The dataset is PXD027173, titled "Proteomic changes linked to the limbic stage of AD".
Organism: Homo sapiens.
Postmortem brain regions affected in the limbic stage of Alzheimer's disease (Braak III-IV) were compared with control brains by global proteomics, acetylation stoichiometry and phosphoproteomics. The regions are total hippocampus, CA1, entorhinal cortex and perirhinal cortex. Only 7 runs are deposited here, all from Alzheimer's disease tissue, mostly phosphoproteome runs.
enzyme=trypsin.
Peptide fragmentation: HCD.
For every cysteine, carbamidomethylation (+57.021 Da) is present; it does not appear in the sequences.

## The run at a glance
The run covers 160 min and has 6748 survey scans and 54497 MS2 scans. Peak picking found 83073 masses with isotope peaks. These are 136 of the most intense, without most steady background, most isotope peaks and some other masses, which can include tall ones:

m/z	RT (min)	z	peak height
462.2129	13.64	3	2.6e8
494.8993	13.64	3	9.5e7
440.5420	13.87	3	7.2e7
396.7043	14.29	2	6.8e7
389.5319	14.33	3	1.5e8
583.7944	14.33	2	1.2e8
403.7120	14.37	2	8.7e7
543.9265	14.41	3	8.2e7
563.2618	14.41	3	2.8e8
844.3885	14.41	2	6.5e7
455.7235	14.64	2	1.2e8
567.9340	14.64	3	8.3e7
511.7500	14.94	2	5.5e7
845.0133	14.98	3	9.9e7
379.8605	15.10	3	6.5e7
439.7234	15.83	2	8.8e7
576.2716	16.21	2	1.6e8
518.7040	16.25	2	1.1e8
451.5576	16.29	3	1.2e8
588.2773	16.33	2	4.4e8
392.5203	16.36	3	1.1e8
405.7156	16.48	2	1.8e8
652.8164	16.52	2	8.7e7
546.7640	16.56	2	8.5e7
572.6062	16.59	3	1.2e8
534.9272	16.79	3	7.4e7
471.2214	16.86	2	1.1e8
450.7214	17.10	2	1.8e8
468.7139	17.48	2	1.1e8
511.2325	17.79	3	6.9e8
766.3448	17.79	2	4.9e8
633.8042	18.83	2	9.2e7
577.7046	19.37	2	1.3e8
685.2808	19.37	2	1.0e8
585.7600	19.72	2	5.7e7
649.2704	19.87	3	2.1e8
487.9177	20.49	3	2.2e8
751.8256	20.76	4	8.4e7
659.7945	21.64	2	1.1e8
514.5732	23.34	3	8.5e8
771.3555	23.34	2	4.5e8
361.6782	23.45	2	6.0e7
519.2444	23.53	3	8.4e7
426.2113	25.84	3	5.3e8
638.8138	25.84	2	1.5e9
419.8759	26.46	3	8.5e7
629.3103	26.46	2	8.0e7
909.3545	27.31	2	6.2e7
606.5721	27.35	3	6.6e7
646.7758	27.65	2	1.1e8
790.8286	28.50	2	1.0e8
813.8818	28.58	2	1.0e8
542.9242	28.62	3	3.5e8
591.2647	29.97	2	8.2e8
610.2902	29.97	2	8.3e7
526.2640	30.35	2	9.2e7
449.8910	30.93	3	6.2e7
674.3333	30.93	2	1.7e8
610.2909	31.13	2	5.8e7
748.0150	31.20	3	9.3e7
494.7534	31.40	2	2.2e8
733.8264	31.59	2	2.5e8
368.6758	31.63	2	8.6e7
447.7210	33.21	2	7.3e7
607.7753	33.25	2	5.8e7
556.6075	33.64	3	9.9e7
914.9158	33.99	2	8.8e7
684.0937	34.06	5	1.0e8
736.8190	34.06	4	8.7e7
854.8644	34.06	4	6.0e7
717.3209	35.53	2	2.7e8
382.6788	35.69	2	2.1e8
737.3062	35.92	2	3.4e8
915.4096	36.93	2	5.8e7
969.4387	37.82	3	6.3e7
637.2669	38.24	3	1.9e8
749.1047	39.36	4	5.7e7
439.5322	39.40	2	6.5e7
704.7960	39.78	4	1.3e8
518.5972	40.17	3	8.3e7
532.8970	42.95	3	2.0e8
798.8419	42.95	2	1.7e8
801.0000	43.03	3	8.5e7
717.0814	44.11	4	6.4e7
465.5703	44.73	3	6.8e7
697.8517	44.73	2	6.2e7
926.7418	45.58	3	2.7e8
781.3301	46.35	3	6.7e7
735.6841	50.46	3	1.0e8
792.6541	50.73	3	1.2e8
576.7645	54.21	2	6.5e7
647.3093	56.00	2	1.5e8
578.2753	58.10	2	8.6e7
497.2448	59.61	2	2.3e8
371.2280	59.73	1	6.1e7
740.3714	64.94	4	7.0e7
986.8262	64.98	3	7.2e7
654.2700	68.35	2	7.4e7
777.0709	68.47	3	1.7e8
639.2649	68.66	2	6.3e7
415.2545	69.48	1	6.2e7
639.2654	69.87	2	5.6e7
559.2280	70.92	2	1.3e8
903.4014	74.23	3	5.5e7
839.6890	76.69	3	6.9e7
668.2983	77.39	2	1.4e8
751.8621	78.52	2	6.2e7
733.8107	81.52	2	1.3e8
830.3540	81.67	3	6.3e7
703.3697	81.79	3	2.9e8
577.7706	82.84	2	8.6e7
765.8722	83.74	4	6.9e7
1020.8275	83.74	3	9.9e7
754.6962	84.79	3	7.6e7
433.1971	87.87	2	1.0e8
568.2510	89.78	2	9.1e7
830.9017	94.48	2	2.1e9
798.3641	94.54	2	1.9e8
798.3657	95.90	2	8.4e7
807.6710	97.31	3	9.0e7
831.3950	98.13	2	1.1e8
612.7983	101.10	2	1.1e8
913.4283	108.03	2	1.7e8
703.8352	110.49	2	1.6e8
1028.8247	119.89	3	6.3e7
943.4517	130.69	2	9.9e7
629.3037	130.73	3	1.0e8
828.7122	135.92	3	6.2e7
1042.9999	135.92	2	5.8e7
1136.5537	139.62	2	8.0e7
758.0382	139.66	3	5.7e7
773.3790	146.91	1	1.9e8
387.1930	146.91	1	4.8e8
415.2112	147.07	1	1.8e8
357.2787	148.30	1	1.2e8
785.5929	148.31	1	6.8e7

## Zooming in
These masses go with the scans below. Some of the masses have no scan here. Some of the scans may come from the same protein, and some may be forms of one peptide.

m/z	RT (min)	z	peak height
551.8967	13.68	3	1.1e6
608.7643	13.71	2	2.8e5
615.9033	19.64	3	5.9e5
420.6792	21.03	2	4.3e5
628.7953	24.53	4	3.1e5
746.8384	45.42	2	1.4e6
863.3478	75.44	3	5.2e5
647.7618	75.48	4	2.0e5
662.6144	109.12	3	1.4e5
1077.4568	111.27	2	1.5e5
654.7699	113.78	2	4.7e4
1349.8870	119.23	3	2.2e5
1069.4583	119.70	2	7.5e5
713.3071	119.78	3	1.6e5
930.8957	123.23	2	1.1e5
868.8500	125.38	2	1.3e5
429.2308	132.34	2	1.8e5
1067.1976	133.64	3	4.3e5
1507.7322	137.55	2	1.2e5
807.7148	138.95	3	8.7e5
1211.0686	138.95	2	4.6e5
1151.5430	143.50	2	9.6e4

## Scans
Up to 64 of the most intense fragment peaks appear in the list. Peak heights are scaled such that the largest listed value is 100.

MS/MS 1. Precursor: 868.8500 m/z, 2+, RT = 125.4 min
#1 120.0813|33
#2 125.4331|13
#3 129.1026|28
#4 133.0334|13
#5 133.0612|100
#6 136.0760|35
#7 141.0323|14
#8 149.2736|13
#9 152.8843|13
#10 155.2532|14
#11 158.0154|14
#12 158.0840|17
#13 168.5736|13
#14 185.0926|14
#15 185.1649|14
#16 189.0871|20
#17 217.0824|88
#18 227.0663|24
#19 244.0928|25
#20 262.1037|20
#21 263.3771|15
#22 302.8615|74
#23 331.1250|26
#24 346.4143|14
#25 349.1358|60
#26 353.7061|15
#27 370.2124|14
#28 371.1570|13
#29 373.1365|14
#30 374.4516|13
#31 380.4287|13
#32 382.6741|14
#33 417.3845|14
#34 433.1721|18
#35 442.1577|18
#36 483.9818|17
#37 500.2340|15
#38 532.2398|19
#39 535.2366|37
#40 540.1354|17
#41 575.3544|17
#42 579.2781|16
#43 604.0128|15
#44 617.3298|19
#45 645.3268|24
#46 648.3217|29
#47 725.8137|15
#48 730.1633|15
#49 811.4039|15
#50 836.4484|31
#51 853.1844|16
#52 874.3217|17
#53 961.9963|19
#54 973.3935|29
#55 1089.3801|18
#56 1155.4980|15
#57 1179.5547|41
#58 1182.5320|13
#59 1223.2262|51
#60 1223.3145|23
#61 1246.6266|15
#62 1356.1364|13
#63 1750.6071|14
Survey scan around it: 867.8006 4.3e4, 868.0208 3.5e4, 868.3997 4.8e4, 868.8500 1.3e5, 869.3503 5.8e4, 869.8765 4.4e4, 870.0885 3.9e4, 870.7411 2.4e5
Fragment matches: 133.06 = y1; 349.14 = y3; 1179.55 = y11; 535.24 = y5; 136.08 = imm. Y; 648.32 = y6; 331.13 = y3-H2O; 244.09 = y2-H2O; 645.33 = internal-PGDYVL; 262.10 = y2; 532.24 = internal-PGDYV; 433.17 = internal-PGDY; 1089.38 = b10; 540.14 = b5-H2O; 373.14 = b4-H3PO4
Interpretation: DSS[Phospho]TSPGDYVLSVSEN
Posterior probability: 0.35
Close rivals: DSSTS[Phospho]PGDYVLSVSEN, probability 0.30; DS[Phospho]STSPGDYVLSVSEN, probability 0.20
Too few site-determining ions to place the modification firmly.
Protein: Adapter molecule crk (CRK, P46108)

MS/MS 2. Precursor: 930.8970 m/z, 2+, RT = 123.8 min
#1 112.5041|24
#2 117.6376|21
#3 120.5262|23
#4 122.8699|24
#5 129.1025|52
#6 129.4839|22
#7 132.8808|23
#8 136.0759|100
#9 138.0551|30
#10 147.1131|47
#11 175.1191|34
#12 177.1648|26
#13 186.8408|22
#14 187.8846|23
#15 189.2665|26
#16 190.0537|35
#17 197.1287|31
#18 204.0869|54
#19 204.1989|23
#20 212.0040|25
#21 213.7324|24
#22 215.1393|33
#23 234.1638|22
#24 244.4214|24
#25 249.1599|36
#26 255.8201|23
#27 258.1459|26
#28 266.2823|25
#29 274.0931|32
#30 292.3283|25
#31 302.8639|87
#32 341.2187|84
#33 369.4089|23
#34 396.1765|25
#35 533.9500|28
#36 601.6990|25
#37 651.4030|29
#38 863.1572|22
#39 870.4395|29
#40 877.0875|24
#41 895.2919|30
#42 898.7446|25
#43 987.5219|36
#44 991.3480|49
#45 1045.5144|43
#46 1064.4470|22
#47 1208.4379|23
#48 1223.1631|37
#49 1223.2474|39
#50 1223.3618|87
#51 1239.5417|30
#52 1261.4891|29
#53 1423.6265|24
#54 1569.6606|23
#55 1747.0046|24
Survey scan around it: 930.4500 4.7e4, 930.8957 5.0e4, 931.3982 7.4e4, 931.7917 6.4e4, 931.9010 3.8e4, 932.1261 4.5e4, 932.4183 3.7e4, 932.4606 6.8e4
Fragment matches: -
Interpretation: unidentified

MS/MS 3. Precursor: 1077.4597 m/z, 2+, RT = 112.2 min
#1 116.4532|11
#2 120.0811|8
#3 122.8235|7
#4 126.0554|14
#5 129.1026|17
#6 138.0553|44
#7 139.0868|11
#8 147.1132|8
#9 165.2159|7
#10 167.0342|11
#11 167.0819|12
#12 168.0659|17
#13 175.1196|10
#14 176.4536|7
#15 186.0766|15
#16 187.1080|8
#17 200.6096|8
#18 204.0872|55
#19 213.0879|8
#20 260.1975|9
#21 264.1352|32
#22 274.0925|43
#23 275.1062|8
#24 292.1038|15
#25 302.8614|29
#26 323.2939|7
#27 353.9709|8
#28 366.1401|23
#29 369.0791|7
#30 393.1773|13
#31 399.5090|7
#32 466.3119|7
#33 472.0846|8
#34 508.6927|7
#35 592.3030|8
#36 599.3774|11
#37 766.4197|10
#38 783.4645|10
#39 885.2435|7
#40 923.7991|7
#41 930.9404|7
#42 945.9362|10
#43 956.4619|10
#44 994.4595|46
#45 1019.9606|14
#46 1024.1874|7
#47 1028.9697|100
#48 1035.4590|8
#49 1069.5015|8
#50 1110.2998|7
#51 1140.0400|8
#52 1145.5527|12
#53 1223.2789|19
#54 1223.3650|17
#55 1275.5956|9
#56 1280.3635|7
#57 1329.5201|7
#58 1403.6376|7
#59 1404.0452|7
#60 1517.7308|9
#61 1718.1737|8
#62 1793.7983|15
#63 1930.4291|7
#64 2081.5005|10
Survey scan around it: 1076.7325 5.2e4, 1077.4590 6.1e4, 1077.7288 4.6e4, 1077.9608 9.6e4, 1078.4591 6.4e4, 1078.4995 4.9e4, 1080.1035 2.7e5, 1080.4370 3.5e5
Fragment matches: 264.14 = b3-H3PO4; 129.10 = y1-H2O; 393.18 = b4-H3PO4; 1145.55 = y10; 167.08 = b2-H3PO4; 599.38 = y5; 783.46 = y7; 260.20 = y2; 147.11 = y1; 1403.64 = y12
Interpretation: S[Phospho]PPEM[Oxidation]LEESDCPSPLELK
Posterior probability: 0.90
Protein: Dual specificity calcium/calmodulin-dependent 3',5'-cyclic nucleotide phosphodiesterase 1B (PDE1B, Q01064)

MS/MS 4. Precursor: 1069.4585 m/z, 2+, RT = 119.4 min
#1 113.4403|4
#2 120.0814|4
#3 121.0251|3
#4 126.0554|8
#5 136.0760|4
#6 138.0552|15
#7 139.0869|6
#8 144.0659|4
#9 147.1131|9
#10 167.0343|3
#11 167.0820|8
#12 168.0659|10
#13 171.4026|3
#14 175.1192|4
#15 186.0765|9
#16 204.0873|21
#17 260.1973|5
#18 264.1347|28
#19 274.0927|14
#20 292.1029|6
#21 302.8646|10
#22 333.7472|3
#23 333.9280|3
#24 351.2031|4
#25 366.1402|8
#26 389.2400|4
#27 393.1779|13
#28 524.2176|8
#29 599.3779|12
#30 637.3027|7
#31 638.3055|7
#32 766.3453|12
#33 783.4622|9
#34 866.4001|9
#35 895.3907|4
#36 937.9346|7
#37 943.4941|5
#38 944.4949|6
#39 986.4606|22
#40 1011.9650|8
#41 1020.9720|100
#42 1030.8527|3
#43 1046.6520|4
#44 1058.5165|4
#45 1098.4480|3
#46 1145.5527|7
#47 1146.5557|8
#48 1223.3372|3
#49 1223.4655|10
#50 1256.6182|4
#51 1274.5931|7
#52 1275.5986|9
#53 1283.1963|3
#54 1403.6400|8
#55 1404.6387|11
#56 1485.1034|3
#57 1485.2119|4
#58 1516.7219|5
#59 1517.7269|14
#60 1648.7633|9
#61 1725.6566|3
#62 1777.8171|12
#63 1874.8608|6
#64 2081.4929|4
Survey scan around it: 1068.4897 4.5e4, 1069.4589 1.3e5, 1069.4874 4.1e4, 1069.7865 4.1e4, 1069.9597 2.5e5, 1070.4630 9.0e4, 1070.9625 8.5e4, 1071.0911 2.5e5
Relative to scan 3, the neutral mass is about 16.00 Da lighter. Shared peaks include that scan's y1, y2, y5, y7, y10 and y12.
Fragment matches: 264.13 = b3-H3PO4; 393.18 = b4-H3PO4; 599.38 = y5; 766.35 = b7-H3PO4; 1404.64 = y12 isotope; 783.46 = y7; 1275.60 = y11 isotope; 147.11 = y1; 1146.56 = y10 isotope; 524.22 = b5-H3PO4; 167.08 = b2-H3PO4; 1403.64 = y12; 1274.59 = y11; 1145.55 = y10; 637.30 = b6-H3PO4; 944.49 = y8 isotope; 943.49 = y8; 260.20 = y2; 1516.72 = y13; 895.39 = b8-H3PO4; 389.24 = y3; 1058.52 = y9
Interpretation: S[Phospho]PPEMLEESDCPSPLELK
Posterior probability: 0.99
Protein: Dual specificity calcium/calmodulin-dependent 3',5'-cyclic nucleotide phosphodiesterase 1B (PDE1B, Q01064)

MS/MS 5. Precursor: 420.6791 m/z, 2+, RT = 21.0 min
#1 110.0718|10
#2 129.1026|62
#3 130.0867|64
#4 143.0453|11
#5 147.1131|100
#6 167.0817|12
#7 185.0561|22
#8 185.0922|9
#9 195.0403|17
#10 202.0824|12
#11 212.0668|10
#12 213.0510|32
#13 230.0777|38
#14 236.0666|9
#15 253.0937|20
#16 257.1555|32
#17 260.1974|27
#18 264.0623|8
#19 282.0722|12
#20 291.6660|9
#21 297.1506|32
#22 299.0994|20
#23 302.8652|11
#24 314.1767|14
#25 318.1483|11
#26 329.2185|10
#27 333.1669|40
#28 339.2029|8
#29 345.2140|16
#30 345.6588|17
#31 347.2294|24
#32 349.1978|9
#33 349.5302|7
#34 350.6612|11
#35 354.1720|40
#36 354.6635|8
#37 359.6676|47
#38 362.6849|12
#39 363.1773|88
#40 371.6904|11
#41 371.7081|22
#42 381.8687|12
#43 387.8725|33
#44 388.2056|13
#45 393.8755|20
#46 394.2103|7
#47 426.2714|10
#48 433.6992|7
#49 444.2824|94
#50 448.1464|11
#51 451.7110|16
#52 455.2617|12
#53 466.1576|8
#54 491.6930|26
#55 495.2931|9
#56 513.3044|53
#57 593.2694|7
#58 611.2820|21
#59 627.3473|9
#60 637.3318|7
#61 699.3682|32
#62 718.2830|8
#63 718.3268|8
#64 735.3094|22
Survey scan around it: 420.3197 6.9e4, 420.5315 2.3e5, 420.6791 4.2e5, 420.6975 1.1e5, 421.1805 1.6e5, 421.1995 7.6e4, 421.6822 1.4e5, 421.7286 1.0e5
Fragment matches: 147.11 = y1; 444.28 = y4; 130.09 = y1-NH3; 129.10 = y1-H2O; 513.30 = y5-H3PO4; 230.08 = b2; 257.16 = y5-H3PO4²⁺; 213.05 = b2-NH3; 260.20 = y2; 347.23 = y3; 611.28 = y5; 299.10 = b3-H3PO4; 314.18 = y6-H3PO4²⁺; 202.08 = a2; 167.08 = internal-PS-H2O; 371.69 = parent-H3PO4²⁺; 329.22 = y3-H2O; 212.07 = b2-H2O; 426.27 = y4-H2O; 627.35 = y6-H3PO4; 185.09 = internal-PS; 593.27 = y5-H2O
Interpretation: DNS[Phospho]PSLK
Posterior probability: 0.99
Protein: C-Maf-inducing protein (CMIP, Q8IY22)

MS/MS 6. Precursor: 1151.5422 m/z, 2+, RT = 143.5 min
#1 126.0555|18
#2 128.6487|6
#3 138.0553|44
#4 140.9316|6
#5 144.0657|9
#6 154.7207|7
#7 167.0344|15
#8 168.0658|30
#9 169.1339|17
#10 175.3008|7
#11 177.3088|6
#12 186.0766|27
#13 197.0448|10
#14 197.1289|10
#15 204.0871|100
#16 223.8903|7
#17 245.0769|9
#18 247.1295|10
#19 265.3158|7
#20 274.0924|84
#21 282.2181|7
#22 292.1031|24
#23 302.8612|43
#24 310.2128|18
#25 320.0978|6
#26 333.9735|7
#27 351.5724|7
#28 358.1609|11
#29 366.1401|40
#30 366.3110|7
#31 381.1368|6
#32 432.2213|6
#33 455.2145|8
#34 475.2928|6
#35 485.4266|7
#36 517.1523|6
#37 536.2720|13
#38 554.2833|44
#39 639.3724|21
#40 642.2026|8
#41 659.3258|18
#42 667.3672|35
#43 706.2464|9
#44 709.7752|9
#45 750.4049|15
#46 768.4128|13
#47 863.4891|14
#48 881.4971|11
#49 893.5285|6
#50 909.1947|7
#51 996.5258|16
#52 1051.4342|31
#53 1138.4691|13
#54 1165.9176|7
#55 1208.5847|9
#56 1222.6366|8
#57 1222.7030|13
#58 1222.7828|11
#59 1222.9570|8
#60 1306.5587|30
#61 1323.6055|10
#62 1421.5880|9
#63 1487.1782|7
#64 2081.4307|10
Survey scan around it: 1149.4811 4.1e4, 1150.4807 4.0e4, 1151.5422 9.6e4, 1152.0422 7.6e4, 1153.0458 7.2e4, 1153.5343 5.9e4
Fragment matches: 554.28 = b5; 667.37 = b6; 1051.43 = y9; 1306.56 = y12; 639.37 = a6; 659.33 = y6; 310.21 = internal-LPV; 996.53 = b9; 750.40 = b7-H2O; 863.49 = b8-H2O; 536.27 = b5-H2O; 768.41 = b7; 1138.47 = y10; 881.50 = b8; 358.16 = b3; 247.13 = y2; 1323.61 = y13-H3PO4; 1208.58 = y12-H3PO4; 706.25 = internal-PQS[Phospho]PES; 1421.59 = y13; 245.08 = b2; 455.21 = b4
Interpretation: EDLPVITIDPASPQS[Phospho]PESVDL
Posterior probability: 0.95
Protein: Sodium/hydrogen exchanger 1 (SLC9A1, P19634)

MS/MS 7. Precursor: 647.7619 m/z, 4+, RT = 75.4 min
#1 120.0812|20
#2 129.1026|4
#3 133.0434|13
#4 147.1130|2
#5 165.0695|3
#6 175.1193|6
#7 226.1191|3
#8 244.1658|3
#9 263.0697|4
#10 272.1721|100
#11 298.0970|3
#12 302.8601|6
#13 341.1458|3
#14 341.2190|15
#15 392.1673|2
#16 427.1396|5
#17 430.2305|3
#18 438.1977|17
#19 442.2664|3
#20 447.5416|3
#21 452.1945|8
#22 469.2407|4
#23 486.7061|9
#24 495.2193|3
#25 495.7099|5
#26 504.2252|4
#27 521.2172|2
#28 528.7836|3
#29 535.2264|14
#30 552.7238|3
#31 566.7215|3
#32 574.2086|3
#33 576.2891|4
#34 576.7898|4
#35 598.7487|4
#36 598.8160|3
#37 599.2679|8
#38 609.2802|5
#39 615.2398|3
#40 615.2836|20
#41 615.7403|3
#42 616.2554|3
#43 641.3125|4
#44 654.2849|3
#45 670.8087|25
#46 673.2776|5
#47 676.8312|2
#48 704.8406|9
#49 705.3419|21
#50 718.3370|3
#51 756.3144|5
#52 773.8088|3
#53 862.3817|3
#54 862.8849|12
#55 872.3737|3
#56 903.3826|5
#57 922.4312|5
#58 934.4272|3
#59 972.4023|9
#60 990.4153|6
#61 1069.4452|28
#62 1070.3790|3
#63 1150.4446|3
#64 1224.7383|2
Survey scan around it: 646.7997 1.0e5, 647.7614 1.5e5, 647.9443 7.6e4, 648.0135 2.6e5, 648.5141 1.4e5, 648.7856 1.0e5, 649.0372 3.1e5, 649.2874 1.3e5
Fragment matches: 272.17 = y2; 670.81 = y13²⁺; 120.08 = imm. F; 133.04 = a1; 452.19 = b7-H3PO4²⁺; 990.42 = b8-H3PO4; 175.12 = y1; 756.31 = b6-H3PO4; 673.28 = b5; 427.14 = b3; 903.38 = b7-H3PO4; 495.71 = b8-H3PO4²⁺; 469.24 = internal-PGADK; 872.37 = y8; 298.10 = b2; 447.54 = y13³⁺; 341.15 = internal-PGAD; 574.21 = b4; 1070.38 = b8-H2O; 1150.44 = b9-H3PO4; 226.12 = internal-PGA
Interpretation: CHEFVT[Phospho]FSCPGADKGPDTDDPR
Posterior probability: 0.98
Protein: Protein kinase C alpha type (PRKCA, P17252)

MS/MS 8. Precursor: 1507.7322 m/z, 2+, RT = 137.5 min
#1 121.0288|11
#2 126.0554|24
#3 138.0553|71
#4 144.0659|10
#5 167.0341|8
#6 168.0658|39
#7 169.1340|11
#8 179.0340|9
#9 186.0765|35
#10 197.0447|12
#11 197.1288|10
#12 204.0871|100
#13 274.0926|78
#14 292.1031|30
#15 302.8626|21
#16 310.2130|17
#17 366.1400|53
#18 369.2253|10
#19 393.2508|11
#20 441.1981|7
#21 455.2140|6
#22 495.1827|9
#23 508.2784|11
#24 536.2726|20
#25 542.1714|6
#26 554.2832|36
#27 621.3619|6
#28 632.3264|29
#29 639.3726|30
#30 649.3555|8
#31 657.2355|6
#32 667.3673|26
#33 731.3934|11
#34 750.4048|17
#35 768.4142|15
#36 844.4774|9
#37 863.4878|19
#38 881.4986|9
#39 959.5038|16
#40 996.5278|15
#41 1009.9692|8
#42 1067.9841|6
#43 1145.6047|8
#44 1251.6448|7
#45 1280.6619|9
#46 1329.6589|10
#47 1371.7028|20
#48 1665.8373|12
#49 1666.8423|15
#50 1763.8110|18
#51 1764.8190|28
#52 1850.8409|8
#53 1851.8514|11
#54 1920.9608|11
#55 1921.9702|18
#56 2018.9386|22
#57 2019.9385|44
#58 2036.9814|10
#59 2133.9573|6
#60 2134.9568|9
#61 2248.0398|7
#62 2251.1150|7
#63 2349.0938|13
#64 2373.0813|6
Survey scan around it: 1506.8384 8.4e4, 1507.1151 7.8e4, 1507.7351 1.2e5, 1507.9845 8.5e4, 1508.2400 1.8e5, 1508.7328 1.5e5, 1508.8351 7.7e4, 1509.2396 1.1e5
Against scan 6, the neutral mass is about 712.38 Da heavier. Shared peaks include scan 6's b4, b5, b6, b7, b8 and b9. Shifted by that mass: scan 6's y2 to 959.50 (y8 here), y6 to 1371.70 (y12 here), y9 to 1763.81 (y15 here), y10 to 1850.84 (y16 here), y12 to 2018.94 (y18 here).
Fragment matches: 2019.94 = y18 isotope; 554.28 = b5; 639.37 = a6; 632.33 = y5; 1764.82 = y15 isotope; 667.37 = b6; 2018.94 = y18; 1371.70 = y12; 536.27 = b5-H2O; 863.49 = b8-H2O; 1763.81 = y15; 1921.97 = y18-H3PO4 isotope; 310.21 = internal-LPV; 750.40 = b7-H2O; 959.50 = y8; 1666.84 = y15-H3PO4 isotope; 768.41 = b7; 996.53 = b9; 1665.84 = y15-H3PO4; 1851.85 = b17-H2O; 731.39 = y6; 1920.96 = y18-H3PO4; 2134.96 = y19 isotope; 844.48 = y7; 881.50 = b8; 649.36 = b6-H2O; 1145.60 = y10; 1850.84 = y16; 1009.97 = y18²⁺; 1251.64 = b12; 2133.96 = y19; 455.21 = b4
Interpretation: EDLPVITIDPASPQS[Phospho]PESVDLVNEELK
Posterior probability: 0.99
Protein: Sodium/hydrogen exchanger 1 (SLC9A1, P19634)

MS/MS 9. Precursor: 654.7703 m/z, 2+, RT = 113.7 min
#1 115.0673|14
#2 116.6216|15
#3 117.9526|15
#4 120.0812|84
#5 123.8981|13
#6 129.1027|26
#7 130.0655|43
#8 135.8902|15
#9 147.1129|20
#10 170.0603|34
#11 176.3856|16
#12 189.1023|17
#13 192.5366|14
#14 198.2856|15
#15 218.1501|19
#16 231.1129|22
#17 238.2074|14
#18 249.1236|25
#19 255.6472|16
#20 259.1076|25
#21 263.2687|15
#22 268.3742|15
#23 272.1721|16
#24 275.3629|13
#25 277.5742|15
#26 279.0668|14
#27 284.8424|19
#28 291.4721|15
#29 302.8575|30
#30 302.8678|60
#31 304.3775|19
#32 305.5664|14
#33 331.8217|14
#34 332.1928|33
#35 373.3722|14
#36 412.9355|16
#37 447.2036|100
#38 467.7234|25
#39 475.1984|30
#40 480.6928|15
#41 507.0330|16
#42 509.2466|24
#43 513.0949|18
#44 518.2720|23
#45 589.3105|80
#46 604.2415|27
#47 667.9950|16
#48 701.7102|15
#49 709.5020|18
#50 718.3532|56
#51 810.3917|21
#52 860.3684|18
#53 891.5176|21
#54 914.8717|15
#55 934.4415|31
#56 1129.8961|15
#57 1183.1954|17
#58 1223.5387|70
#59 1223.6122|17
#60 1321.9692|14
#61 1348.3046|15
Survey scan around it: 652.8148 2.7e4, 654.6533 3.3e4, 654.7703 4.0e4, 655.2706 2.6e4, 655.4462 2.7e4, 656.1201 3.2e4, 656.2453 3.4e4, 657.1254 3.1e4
Fragment matches: 120.08 = imm. F; 589.31 = y5; 718.35 = y6; 332.19 = y3; 934.44 = y8-H3PO4; 129.10 = y1-H2O; 467.72 = y8-H3PO4²⁺; 249.12 = a2; 259.11 = b2-H2O; 518.27 = y4; 147.11 = y1; 218.15 = y2
Interpretation: EFS[Phospho]FEAWNAK
Posterior probability: 0.99
Protein: General transcription factor II-I (GTF2I, P78347)

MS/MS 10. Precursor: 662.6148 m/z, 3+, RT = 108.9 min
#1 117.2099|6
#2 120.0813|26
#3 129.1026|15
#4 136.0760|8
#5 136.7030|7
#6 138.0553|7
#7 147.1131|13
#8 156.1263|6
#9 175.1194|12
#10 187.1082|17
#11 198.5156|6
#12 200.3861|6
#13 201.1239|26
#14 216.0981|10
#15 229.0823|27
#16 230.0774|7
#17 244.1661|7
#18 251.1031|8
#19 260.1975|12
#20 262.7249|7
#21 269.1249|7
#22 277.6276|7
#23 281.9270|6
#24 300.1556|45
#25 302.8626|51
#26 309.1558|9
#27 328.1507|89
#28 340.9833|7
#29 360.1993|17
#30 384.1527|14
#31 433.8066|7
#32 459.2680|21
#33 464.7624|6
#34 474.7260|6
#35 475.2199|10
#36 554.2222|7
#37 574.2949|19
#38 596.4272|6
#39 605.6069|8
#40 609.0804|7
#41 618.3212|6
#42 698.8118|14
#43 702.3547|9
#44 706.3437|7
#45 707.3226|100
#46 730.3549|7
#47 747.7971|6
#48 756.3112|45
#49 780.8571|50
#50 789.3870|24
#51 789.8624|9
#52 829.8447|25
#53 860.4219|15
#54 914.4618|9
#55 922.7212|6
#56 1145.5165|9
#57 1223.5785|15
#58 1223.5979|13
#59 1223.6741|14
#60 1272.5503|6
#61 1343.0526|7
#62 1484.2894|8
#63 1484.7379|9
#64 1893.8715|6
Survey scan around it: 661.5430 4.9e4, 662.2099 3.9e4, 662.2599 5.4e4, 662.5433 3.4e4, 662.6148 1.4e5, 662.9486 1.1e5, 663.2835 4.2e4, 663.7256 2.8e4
Fragment matches: 707.32 = y14-H3PO4²⁺; 328.15 = b3; 780.86 = y15-H3PO4²⁺; 300.16 = a3; 756.31 = y14²⁺; 229.08 = b2; 120.08 = imm. F; 829.84 = y15²⁺; 789.39 = y7; 459.27 = y4; 574.29 = y5; 360.20 = y3; 860.42 = y8; 384.15 = internal-PGND; 175.12 = y1; 216.10 = internal-SQ; 475.22 = b4; 702.35 = y6; 1145.52 = y11-H3PO4; 269.12 = internal-PGN; 230.08 = internal-ND; 747.80 = y14-NH3²⁺
Interpretation: [Acetyl]-ADVFPGNDS[Phospho]TASQDVANR
Posterior probability: 0.60
Close rivals: [Acetyl]-ADVFPGNDST[Phospho]ASQDVANR, probability 0.40
Too few site-determining ions to place the modification firmly.
Protein: Protein kinase C alpha type (PRKCA, P17252)

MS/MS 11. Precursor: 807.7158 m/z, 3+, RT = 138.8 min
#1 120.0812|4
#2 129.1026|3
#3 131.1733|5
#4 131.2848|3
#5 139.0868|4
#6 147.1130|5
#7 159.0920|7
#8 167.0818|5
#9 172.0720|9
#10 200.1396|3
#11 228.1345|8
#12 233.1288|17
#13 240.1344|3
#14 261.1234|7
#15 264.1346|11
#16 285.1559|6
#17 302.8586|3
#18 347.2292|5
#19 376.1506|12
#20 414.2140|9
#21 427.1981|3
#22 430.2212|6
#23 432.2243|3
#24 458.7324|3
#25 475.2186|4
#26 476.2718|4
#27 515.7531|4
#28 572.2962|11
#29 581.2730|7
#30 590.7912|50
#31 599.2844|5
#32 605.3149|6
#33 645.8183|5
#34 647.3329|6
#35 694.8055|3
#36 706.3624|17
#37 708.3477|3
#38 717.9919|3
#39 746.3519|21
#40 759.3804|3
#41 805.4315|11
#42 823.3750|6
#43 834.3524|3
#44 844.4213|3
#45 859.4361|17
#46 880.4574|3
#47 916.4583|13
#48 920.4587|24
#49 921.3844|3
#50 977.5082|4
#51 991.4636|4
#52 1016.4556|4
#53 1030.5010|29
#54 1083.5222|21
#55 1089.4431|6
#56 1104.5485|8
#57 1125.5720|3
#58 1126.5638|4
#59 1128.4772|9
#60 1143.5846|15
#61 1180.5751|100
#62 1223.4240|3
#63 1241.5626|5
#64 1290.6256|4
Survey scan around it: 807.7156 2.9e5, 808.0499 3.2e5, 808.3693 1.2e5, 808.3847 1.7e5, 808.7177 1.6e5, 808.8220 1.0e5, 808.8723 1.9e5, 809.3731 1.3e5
Fragment matches: 1180.58 = y10; 590.79 = y10²⁺; 920.46 = y8; 746.35 = b7-H3PO4; 1083.52 = y9; 859.44 = b8-H3PO4; 233.13 = internal-PY-CO; 706.36 = y6; 1143.58 = b11-H3PO4; 916.46 = b9-H3PO4; 376.15 = internal-PYD; 805.43 = y7; 264.13 = b3-H3PO4; 1128.48 = b10; 172.07 = internal-GN; 228.13 = internal-NL; 261.12 = internal-PY; 285.16 = internal-LGN; 647.33 = y11²⁺; 605.31 = y5; 599.28 = b6-H3PO4; 147.11 = y1; 167.08 = b2-H3PO4; 1241.56 = b11; 347.23 = y3; 120.08 = imm. F; 475.22 = internal-PYDV; 476.27 = y4; 129.10 = y1-H2O; 432.22 = internal-FLGN; 427.20 = b4-H3PO4; 200.14 = internal-NL-CO
Interpretation: S[Phospho]PPYTAFLGNLPYDVTEESIK
Posterior probability: 0.95
Close rivals: SPPYT[Phospho]AFLGNLPYDVTEESIK, probability 0.05
Too few site-determining ions to place the modification firmly.
Protein: Eukaryotic translation initiation factor 4B (EIF4B, P23588)

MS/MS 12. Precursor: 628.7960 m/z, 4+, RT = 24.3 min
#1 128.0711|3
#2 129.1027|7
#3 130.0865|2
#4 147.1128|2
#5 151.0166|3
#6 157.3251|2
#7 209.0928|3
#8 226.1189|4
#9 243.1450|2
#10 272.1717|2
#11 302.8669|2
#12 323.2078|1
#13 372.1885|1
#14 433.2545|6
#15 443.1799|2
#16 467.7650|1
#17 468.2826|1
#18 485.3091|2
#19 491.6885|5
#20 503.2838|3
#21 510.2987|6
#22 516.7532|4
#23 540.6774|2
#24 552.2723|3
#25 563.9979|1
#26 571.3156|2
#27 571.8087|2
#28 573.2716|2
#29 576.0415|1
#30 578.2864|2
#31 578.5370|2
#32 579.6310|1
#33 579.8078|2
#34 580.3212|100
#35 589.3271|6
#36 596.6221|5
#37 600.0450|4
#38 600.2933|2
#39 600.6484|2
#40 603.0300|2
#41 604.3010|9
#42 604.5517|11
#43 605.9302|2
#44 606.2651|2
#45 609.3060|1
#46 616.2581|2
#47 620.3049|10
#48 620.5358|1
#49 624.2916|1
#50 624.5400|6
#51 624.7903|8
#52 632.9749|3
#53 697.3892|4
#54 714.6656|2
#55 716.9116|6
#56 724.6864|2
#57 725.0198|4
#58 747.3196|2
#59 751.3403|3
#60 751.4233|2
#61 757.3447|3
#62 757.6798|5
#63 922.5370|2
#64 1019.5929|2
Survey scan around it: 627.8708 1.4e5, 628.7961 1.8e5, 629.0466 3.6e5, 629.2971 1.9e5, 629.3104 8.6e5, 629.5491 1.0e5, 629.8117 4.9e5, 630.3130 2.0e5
Fragment matches: 604.55 = parent-H3PO4⁴⁺ isotope; 604.30 = parent-H3PO4⁴⁺; 624.79 = parent-NH3⁴⁺ isotope; 129.10 = y1-H2O; 510.30 = y9²⁺; 624.54 = parent-NH3⁴⁺; 716.91 = y13²⁺; 757.68 = y19³⁺ isotope; 491.69 = b8-H3PO4²⁺; 697.39 = y6; 226.12 = b2-NH3; 632.97 = y16³⁺; 757.34 = y19³⁺; 616.26 = b5; 1019.59 = y9; 606.27 = b15³⁺ isotope; 485.31 = y4; 130.09 = y1-NH3; 147.11 = y1; 243.15 = b2; 751.42 = y14-H3PO4²⁺; 922.54 = y8; 540.68 = b8²⁺; 605.93 = b15³⁺; 323.21 = internal-KPP; 624.29 = parent-H2O⁴⁺; 372.19 = b3; 468.28 = y4-NH3; 579.63 = y15³⁺
Interpretation: NKEEDCHS[Phospho]PTSKPPKPDQPLK
Posterior probability: 0.99
Protein: Eukaryotic translation initiation factor 4B (EIF4B, P23588)

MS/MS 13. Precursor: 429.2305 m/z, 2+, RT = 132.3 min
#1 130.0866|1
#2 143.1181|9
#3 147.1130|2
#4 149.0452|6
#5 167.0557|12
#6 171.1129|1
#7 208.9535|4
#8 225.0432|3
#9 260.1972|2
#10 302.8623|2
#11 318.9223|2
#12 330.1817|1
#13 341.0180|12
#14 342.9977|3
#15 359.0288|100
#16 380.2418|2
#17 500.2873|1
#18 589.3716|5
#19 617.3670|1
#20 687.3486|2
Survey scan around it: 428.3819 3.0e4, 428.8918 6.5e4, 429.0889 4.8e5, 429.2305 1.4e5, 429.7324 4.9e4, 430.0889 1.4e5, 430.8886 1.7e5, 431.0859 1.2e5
Fragment matches: 143.12 = a2; 589.37 = y5-H3PO4; 260.20 = y2; 380.24 = parent-H3PO4²⁺; 147.11 = y1; 687.35 = y5; 171.11 = b2; 130.09 = y1-NH3; 500.29 = b5-H3PO4
Interpretation: GIS[Phospho]FIIK
Posterior probability: 0.65
Close rivals: GLS[Phospho]FLLK, probability 0.35
These differ only by I and L, which have the same mass.
Protein: General transcription factor II-I (GTF2I, P78347) (or a close relative)

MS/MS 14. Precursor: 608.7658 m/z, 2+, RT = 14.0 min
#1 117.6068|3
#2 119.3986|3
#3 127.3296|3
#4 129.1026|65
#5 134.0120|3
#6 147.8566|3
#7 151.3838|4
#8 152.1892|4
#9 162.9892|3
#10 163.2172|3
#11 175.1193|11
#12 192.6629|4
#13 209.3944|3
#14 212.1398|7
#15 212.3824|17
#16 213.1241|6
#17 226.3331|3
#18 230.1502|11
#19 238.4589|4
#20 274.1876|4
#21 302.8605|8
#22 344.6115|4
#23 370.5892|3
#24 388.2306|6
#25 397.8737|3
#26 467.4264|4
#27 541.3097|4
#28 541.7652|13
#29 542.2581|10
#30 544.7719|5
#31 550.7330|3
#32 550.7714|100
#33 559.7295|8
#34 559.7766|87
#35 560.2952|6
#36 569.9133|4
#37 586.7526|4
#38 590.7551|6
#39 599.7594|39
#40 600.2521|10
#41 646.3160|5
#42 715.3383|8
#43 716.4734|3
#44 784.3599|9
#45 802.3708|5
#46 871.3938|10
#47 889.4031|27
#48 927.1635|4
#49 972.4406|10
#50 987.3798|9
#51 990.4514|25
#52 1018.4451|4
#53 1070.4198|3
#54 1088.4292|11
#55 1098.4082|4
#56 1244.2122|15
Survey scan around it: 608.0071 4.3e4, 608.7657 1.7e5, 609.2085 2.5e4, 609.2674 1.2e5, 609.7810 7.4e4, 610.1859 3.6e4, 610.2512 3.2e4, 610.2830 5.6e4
Fragment matches: 559.78 = parent-H3PO4²⁺; 599.76 = parent-H2O²⁺; 889.40 = y8-H3PO4; 990.45 = y9-H3PO4; 230.15 = b2; 1088.43 = y9; 175.12 = y1; 600.25 = parent-NH3²⁺; 987.38 = y8; 715.34 = y6-H3PO4; 212.14 = b2-H2O; 213.12 = b2-NH3; 388.23 = y3; 802.37 = y7-H3PO4; 646.32 = y5; 274.19 = y2; 1070.42 = y9-H2O
Interpretation: KTSSS[Phospho]EENVR
Posterior probability: 0.90
Close rivals: KTSS[Phospho]SEENVR, probability 0.10
Too few site-determining ions to place the modification firmly.
Protein: Metabotropic glycine receptor (GPR158, Q5T848)

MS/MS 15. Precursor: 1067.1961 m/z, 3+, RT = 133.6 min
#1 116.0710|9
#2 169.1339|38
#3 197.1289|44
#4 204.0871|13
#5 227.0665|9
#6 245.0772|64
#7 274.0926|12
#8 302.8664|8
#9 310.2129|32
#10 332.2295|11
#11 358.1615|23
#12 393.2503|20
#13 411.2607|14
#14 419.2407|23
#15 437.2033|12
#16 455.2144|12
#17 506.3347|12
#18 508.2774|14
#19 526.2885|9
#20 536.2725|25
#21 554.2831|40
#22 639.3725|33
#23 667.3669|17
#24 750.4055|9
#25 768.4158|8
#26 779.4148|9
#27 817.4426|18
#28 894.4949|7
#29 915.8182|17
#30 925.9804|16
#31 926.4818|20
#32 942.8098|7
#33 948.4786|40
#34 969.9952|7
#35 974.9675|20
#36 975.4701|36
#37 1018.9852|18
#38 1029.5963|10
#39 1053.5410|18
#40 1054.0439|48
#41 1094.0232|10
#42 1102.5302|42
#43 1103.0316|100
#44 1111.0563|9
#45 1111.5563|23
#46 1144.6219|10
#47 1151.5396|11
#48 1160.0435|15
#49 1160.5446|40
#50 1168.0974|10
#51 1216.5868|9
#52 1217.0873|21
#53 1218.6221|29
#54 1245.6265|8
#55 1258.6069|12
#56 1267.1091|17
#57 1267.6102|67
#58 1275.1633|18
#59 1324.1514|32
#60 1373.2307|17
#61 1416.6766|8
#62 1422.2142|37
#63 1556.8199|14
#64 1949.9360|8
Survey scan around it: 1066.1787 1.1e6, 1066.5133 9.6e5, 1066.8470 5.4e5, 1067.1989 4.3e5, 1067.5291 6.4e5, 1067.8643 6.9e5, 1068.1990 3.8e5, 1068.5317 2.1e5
Compared with scan 8, the neutral mass is about 185.12 Da heavier. The peaks in common include that scan's b4, b5, b6 and b7. Shifted by that mass, divided by the ion's charge: that scan's y5 to 817.44 (y7 here), y7 to 1029.60 (y9 here), y8 to 1144.62 (y10 here), y12 to 1556.82 (y14 here), y18²⁺ to 1102.53 (y20²⁺ here).
Fragment matches: 1103.03 = y20²⁺ isotope; 245.08 = b2; 1102.53 = y20²⁺; 554.28 = b5; 1160.54 = y21²⁺ isotope; 975.47 = y17²⁺ isotope; 639.37 = a6; 310.21 = internal-LPV; 536.27 = b5-H2O; 358.16 = b3; 1217.09 = y22²⁺ isotope; 926.48 = y17-H3PO4²⁺ isotope; 974.97 = y17²⁺; 817.44 = y7; 1053.54 = y20-H3PO4²⁺; 667.37 = b6; 1267.11 = y23²⁺; 925.98 = y17-H3PO4²⁺; 1160.04 = y21²⁺; 411.26 = internal-PVIT; 1556.82 = y14; 1258.61 = y23-NH3²⁺; 455.21 = b4; 437.20 = b4-H2O; 1151.54 = y21-NH3²⁺; 332.23 = y3; 1029.60 = y9; 1144.62 = y10; 1094.02 = y20-NH3²⁺; 227.07 = b2-H2O; 1111.06 = y21-H3PO4²⁺; 1216.59 = y22²⁺; 750.41 = b7-H2O; 526.29 = a5; 768.42 = b7
Interpretation: EDLPVITIDPASPQS[Phospho]PESVDLVNEELKGK
Posterior probability: 0.98
Protein: Sodium/hydrogen exchanger 1 (SLC9A1, P19634)

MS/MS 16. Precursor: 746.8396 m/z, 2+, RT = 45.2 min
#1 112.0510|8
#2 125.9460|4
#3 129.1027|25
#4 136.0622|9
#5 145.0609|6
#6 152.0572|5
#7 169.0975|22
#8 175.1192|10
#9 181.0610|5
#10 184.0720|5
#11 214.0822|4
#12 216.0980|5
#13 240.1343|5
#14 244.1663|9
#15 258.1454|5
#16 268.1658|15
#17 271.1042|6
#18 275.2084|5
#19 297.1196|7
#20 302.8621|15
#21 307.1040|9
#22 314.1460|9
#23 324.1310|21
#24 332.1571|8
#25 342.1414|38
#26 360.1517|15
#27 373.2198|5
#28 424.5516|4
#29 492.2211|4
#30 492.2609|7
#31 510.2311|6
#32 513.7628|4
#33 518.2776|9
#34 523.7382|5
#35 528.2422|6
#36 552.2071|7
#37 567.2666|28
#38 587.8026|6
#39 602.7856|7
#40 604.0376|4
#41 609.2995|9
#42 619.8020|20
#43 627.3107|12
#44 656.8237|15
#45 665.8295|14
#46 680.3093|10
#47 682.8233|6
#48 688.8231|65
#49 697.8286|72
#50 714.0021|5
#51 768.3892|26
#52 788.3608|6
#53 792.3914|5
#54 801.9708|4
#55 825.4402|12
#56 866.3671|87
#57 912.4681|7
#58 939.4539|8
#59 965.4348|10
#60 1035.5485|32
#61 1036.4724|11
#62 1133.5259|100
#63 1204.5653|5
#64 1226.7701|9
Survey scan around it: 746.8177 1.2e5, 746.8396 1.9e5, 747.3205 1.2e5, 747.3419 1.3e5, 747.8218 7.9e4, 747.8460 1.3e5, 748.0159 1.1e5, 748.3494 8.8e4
Fragment matches: 1133.53 = y11; 866.37 = y8; 342.14 = b5-H2O; 1035.55 = y11-H3PO4; 567.27 = y11²⁺; 768.39 = y8-H3PO4; 129.10 = y1-H2O; 169.10 = internal-AP; 268.17 = internal-PAV; 360.15 = b5; 627.31 = b8; 1036.47 = y10; 965.43 = y9; 518.28 = y11-H3PO4²⁺; 609.30 = b8-H2O; 244.17 = y2; 332.16 = a5; 602.79 = y12²⁺; 552.21 = y5-NH3; 510.23 = b7-H2O; 271.10 = b4-H2O; 528.24 = b7; 145.06 = b2; 216.10 = internal-GSA; 1204.57 = y12; 240.13 = internal-APA; 184.07 = b3-H2O
Interpretation: GSGSAPAVPEASAS[Phospho]PK
Posterior probability: 0.70
Close rivals: GSGSAPAVPEAS[Phospho]ASPK, probability 0.15
Too few site-determining ions to place the modification firmly.
Protein: Methyl-CpG-binding protein 2 (MECP2, P51608)

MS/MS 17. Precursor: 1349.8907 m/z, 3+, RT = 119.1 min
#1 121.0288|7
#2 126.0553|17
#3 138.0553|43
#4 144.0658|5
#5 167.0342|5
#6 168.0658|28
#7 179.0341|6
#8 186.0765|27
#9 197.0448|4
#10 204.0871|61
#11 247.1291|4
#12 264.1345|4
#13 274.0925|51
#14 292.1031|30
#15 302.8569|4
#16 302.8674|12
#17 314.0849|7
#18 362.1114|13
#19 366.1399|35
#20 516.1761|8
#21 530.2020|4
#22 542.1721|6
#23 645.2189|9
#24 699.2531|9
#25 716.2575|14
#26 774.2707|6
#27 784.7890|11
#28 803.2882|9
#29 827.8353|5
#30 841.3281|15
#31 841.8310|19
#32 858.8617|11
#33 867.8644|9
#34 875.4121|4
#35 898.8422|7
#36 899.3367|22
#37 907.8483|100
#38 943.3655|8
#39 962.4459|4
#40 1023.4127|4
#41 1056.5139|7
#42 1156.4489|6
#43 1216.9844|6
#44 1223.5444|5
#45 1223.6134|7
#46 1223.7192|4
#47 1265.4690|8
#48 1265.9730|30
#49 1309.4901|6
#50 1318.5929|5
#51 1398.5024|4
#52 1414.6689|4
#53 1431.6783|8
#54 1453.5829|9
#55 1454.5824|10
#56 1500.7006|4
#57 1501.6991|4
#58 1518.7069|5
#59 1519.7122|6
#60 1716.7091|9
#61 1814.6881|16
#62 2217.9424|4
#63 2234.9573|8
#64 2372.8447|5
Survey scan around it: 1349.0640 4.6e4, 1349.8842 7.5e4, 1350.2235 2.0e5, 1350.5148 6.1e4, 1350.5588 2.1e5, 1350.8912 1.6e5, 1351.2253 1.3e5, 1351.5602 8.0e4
Fragment matches: 907.85 = y16²⁺; 899.34 = y16-NH3²⁺; 1814.69 = y16; 716.26 = internal-PCEEEA; 362.11 = internal-PPS[Phospho]; 858.86 = y16-H3PO4²⁺; 1454.58 = y13 isotope; 1453.58 = y13; 645.22 = internal-PCEEE; 1716.71 = y16-H3PO4; 943.37 = y17²⁺; 1431.68 = b14; 1265.47 = y22²⁺; 516.18 = internal-PCEE; 1056.51 = b11-H2O; 898.84 = y16-H2O²⁺; 1519.71 = b15 isotope; 1156.45 = y10; 1318.59 = b13; 1518.71 = b15; 1501.70 = b15-H2O isotope; 247.13 = y2; 530.20 = internal-PPS[Phospho]PA; 1500.70 = b15-H2O; 1023.41 = y9-H2O
Interpretation: AASGITNQMSIDELSPCEEEAPPS[Phospho]PAEDEHNQN[Deamidated]GNLD
Posterior probability: 0.45
Close rivals: AASGITNQMSIDELSPCEEEAPPS[Phospho]PAEDEHN[Deamidated]QNGNLD, probability 0.05; AASGITNQMSIDELSPCEEEAPPS[Phospho]PAEDEHNQNGN[Deamidated]LD, probability 0.05
Protein: Dual specificity calcium/calmodulin-dependent 3',5'-cyclic nucleotide phosphodiesterase 1B (PDE1B, Q01064), if the peptide is right

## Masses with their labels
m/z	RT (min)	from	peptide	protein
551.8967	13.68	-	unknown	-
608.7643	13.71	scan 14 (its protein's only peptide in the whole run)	KTSSS[Phospho]EENVR (site uncertain)	GPR158 (rests on one peptide)
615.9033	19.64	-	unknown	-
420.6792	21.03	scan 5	DNS[Phospho]PSLK	CMIP
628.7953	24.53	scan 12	NKEEDCHS[Phospho]PTSKPPKPDQPLK	EIF4B
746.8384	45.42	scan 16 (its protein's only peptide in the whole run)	GSGSAPAVPEASAS[Phospho]PK (site uncertain)	MECP2 (rests on one peptide)
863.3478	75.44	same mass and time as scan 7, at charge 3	CHEFVT[Phospho]FSCPGADKGPDTDDPR	PRKCA
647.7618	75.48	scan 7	CHEFVT[Phospho]FSCPGADKGPDTDDPR	PRKCA
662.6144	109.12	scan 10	[Acetyl]-ADVFPGNDS[Phospho]TASQDVANR (site uncertain)	PRKCA
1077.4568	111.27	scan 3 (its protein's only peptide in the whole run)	S[Phospho]PPEM[Oxidation]LEESDCPSPLELK	PDE1B (rests on one peptide)
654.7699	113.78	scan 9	EFS[Phospho]FEAWNAK	GTF2I
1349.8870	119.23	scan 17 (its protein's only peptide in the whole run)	AASGITNQMSIDELSPCEEEAPPS[Phospho]PAEDEHNQN[Deamidated]GNLD (only a guess)	PDE1B, if the peptide is right (rests on one peptide)
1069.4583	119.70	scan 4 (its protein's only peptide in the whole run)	S[Phospho]PPEMLEESDCPSPLELK	PDE1B (rests on one peptide)
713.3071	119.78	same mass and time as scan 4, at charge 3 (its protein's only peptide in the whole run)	S[Phospho]PPEMLEESDCPSPLELK	PDE1B (rests on one peptide)
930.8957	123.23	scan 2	unknown	-
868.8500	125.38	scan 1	DSS[Phospho]TSPGDYVLSVSEN (site uncertain)	CRK
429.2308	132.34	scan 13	GIS[Phospho]FIIK (I or L uncertain)	GTF2I (or a close relative)
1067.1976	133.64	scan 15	EDLPVITIDPASPQS[Phospho]PESVDLVNEELKGK	SLC9A1
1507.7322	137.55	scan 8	EDLPVITIDPASPQS[Phospho]PESVDLVNEELK	SLC9A1
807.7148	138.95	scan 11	S[Phospho]PPYTAFLGNLPYDVTEESIK (site uncertain)	EIF4B
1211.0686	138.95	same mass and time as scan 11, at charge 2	S[Phospho]PPYTAFLGNLPYDVTEESIK (site uncertain)	EIF4B
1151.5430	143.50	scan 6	EDLPVITIDPASPQS[Phospho]PESVDL	SLC9A1

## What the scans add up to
- Scans 6, 8 and 15: 3 peptides of Sodium/hydrogen exchanger 1 (SLC9A1, P19634). These scans cover residues 712-740 of its 815 residues.
- Scans 7 and 10: 2 peptides of Protein kinase C alpha type (PRKCA, P17252). These scans cover residues 2-19 and 78-99 of its 672 residues.
- Scans 9 and 13: 2 peptides of General transcription factor II-I (GTF2I, P78347). These scans cover residues 179-185 and 720-729 of its 998 residues. 1 of the peptides could also come from a close relative.
- Scans 11 and 12: 2 peptides of Eukaryotic translation initiation factor 4B (EIF4B, P23588). These scans cover residues 93-113 and 452-472 of its 611 residues.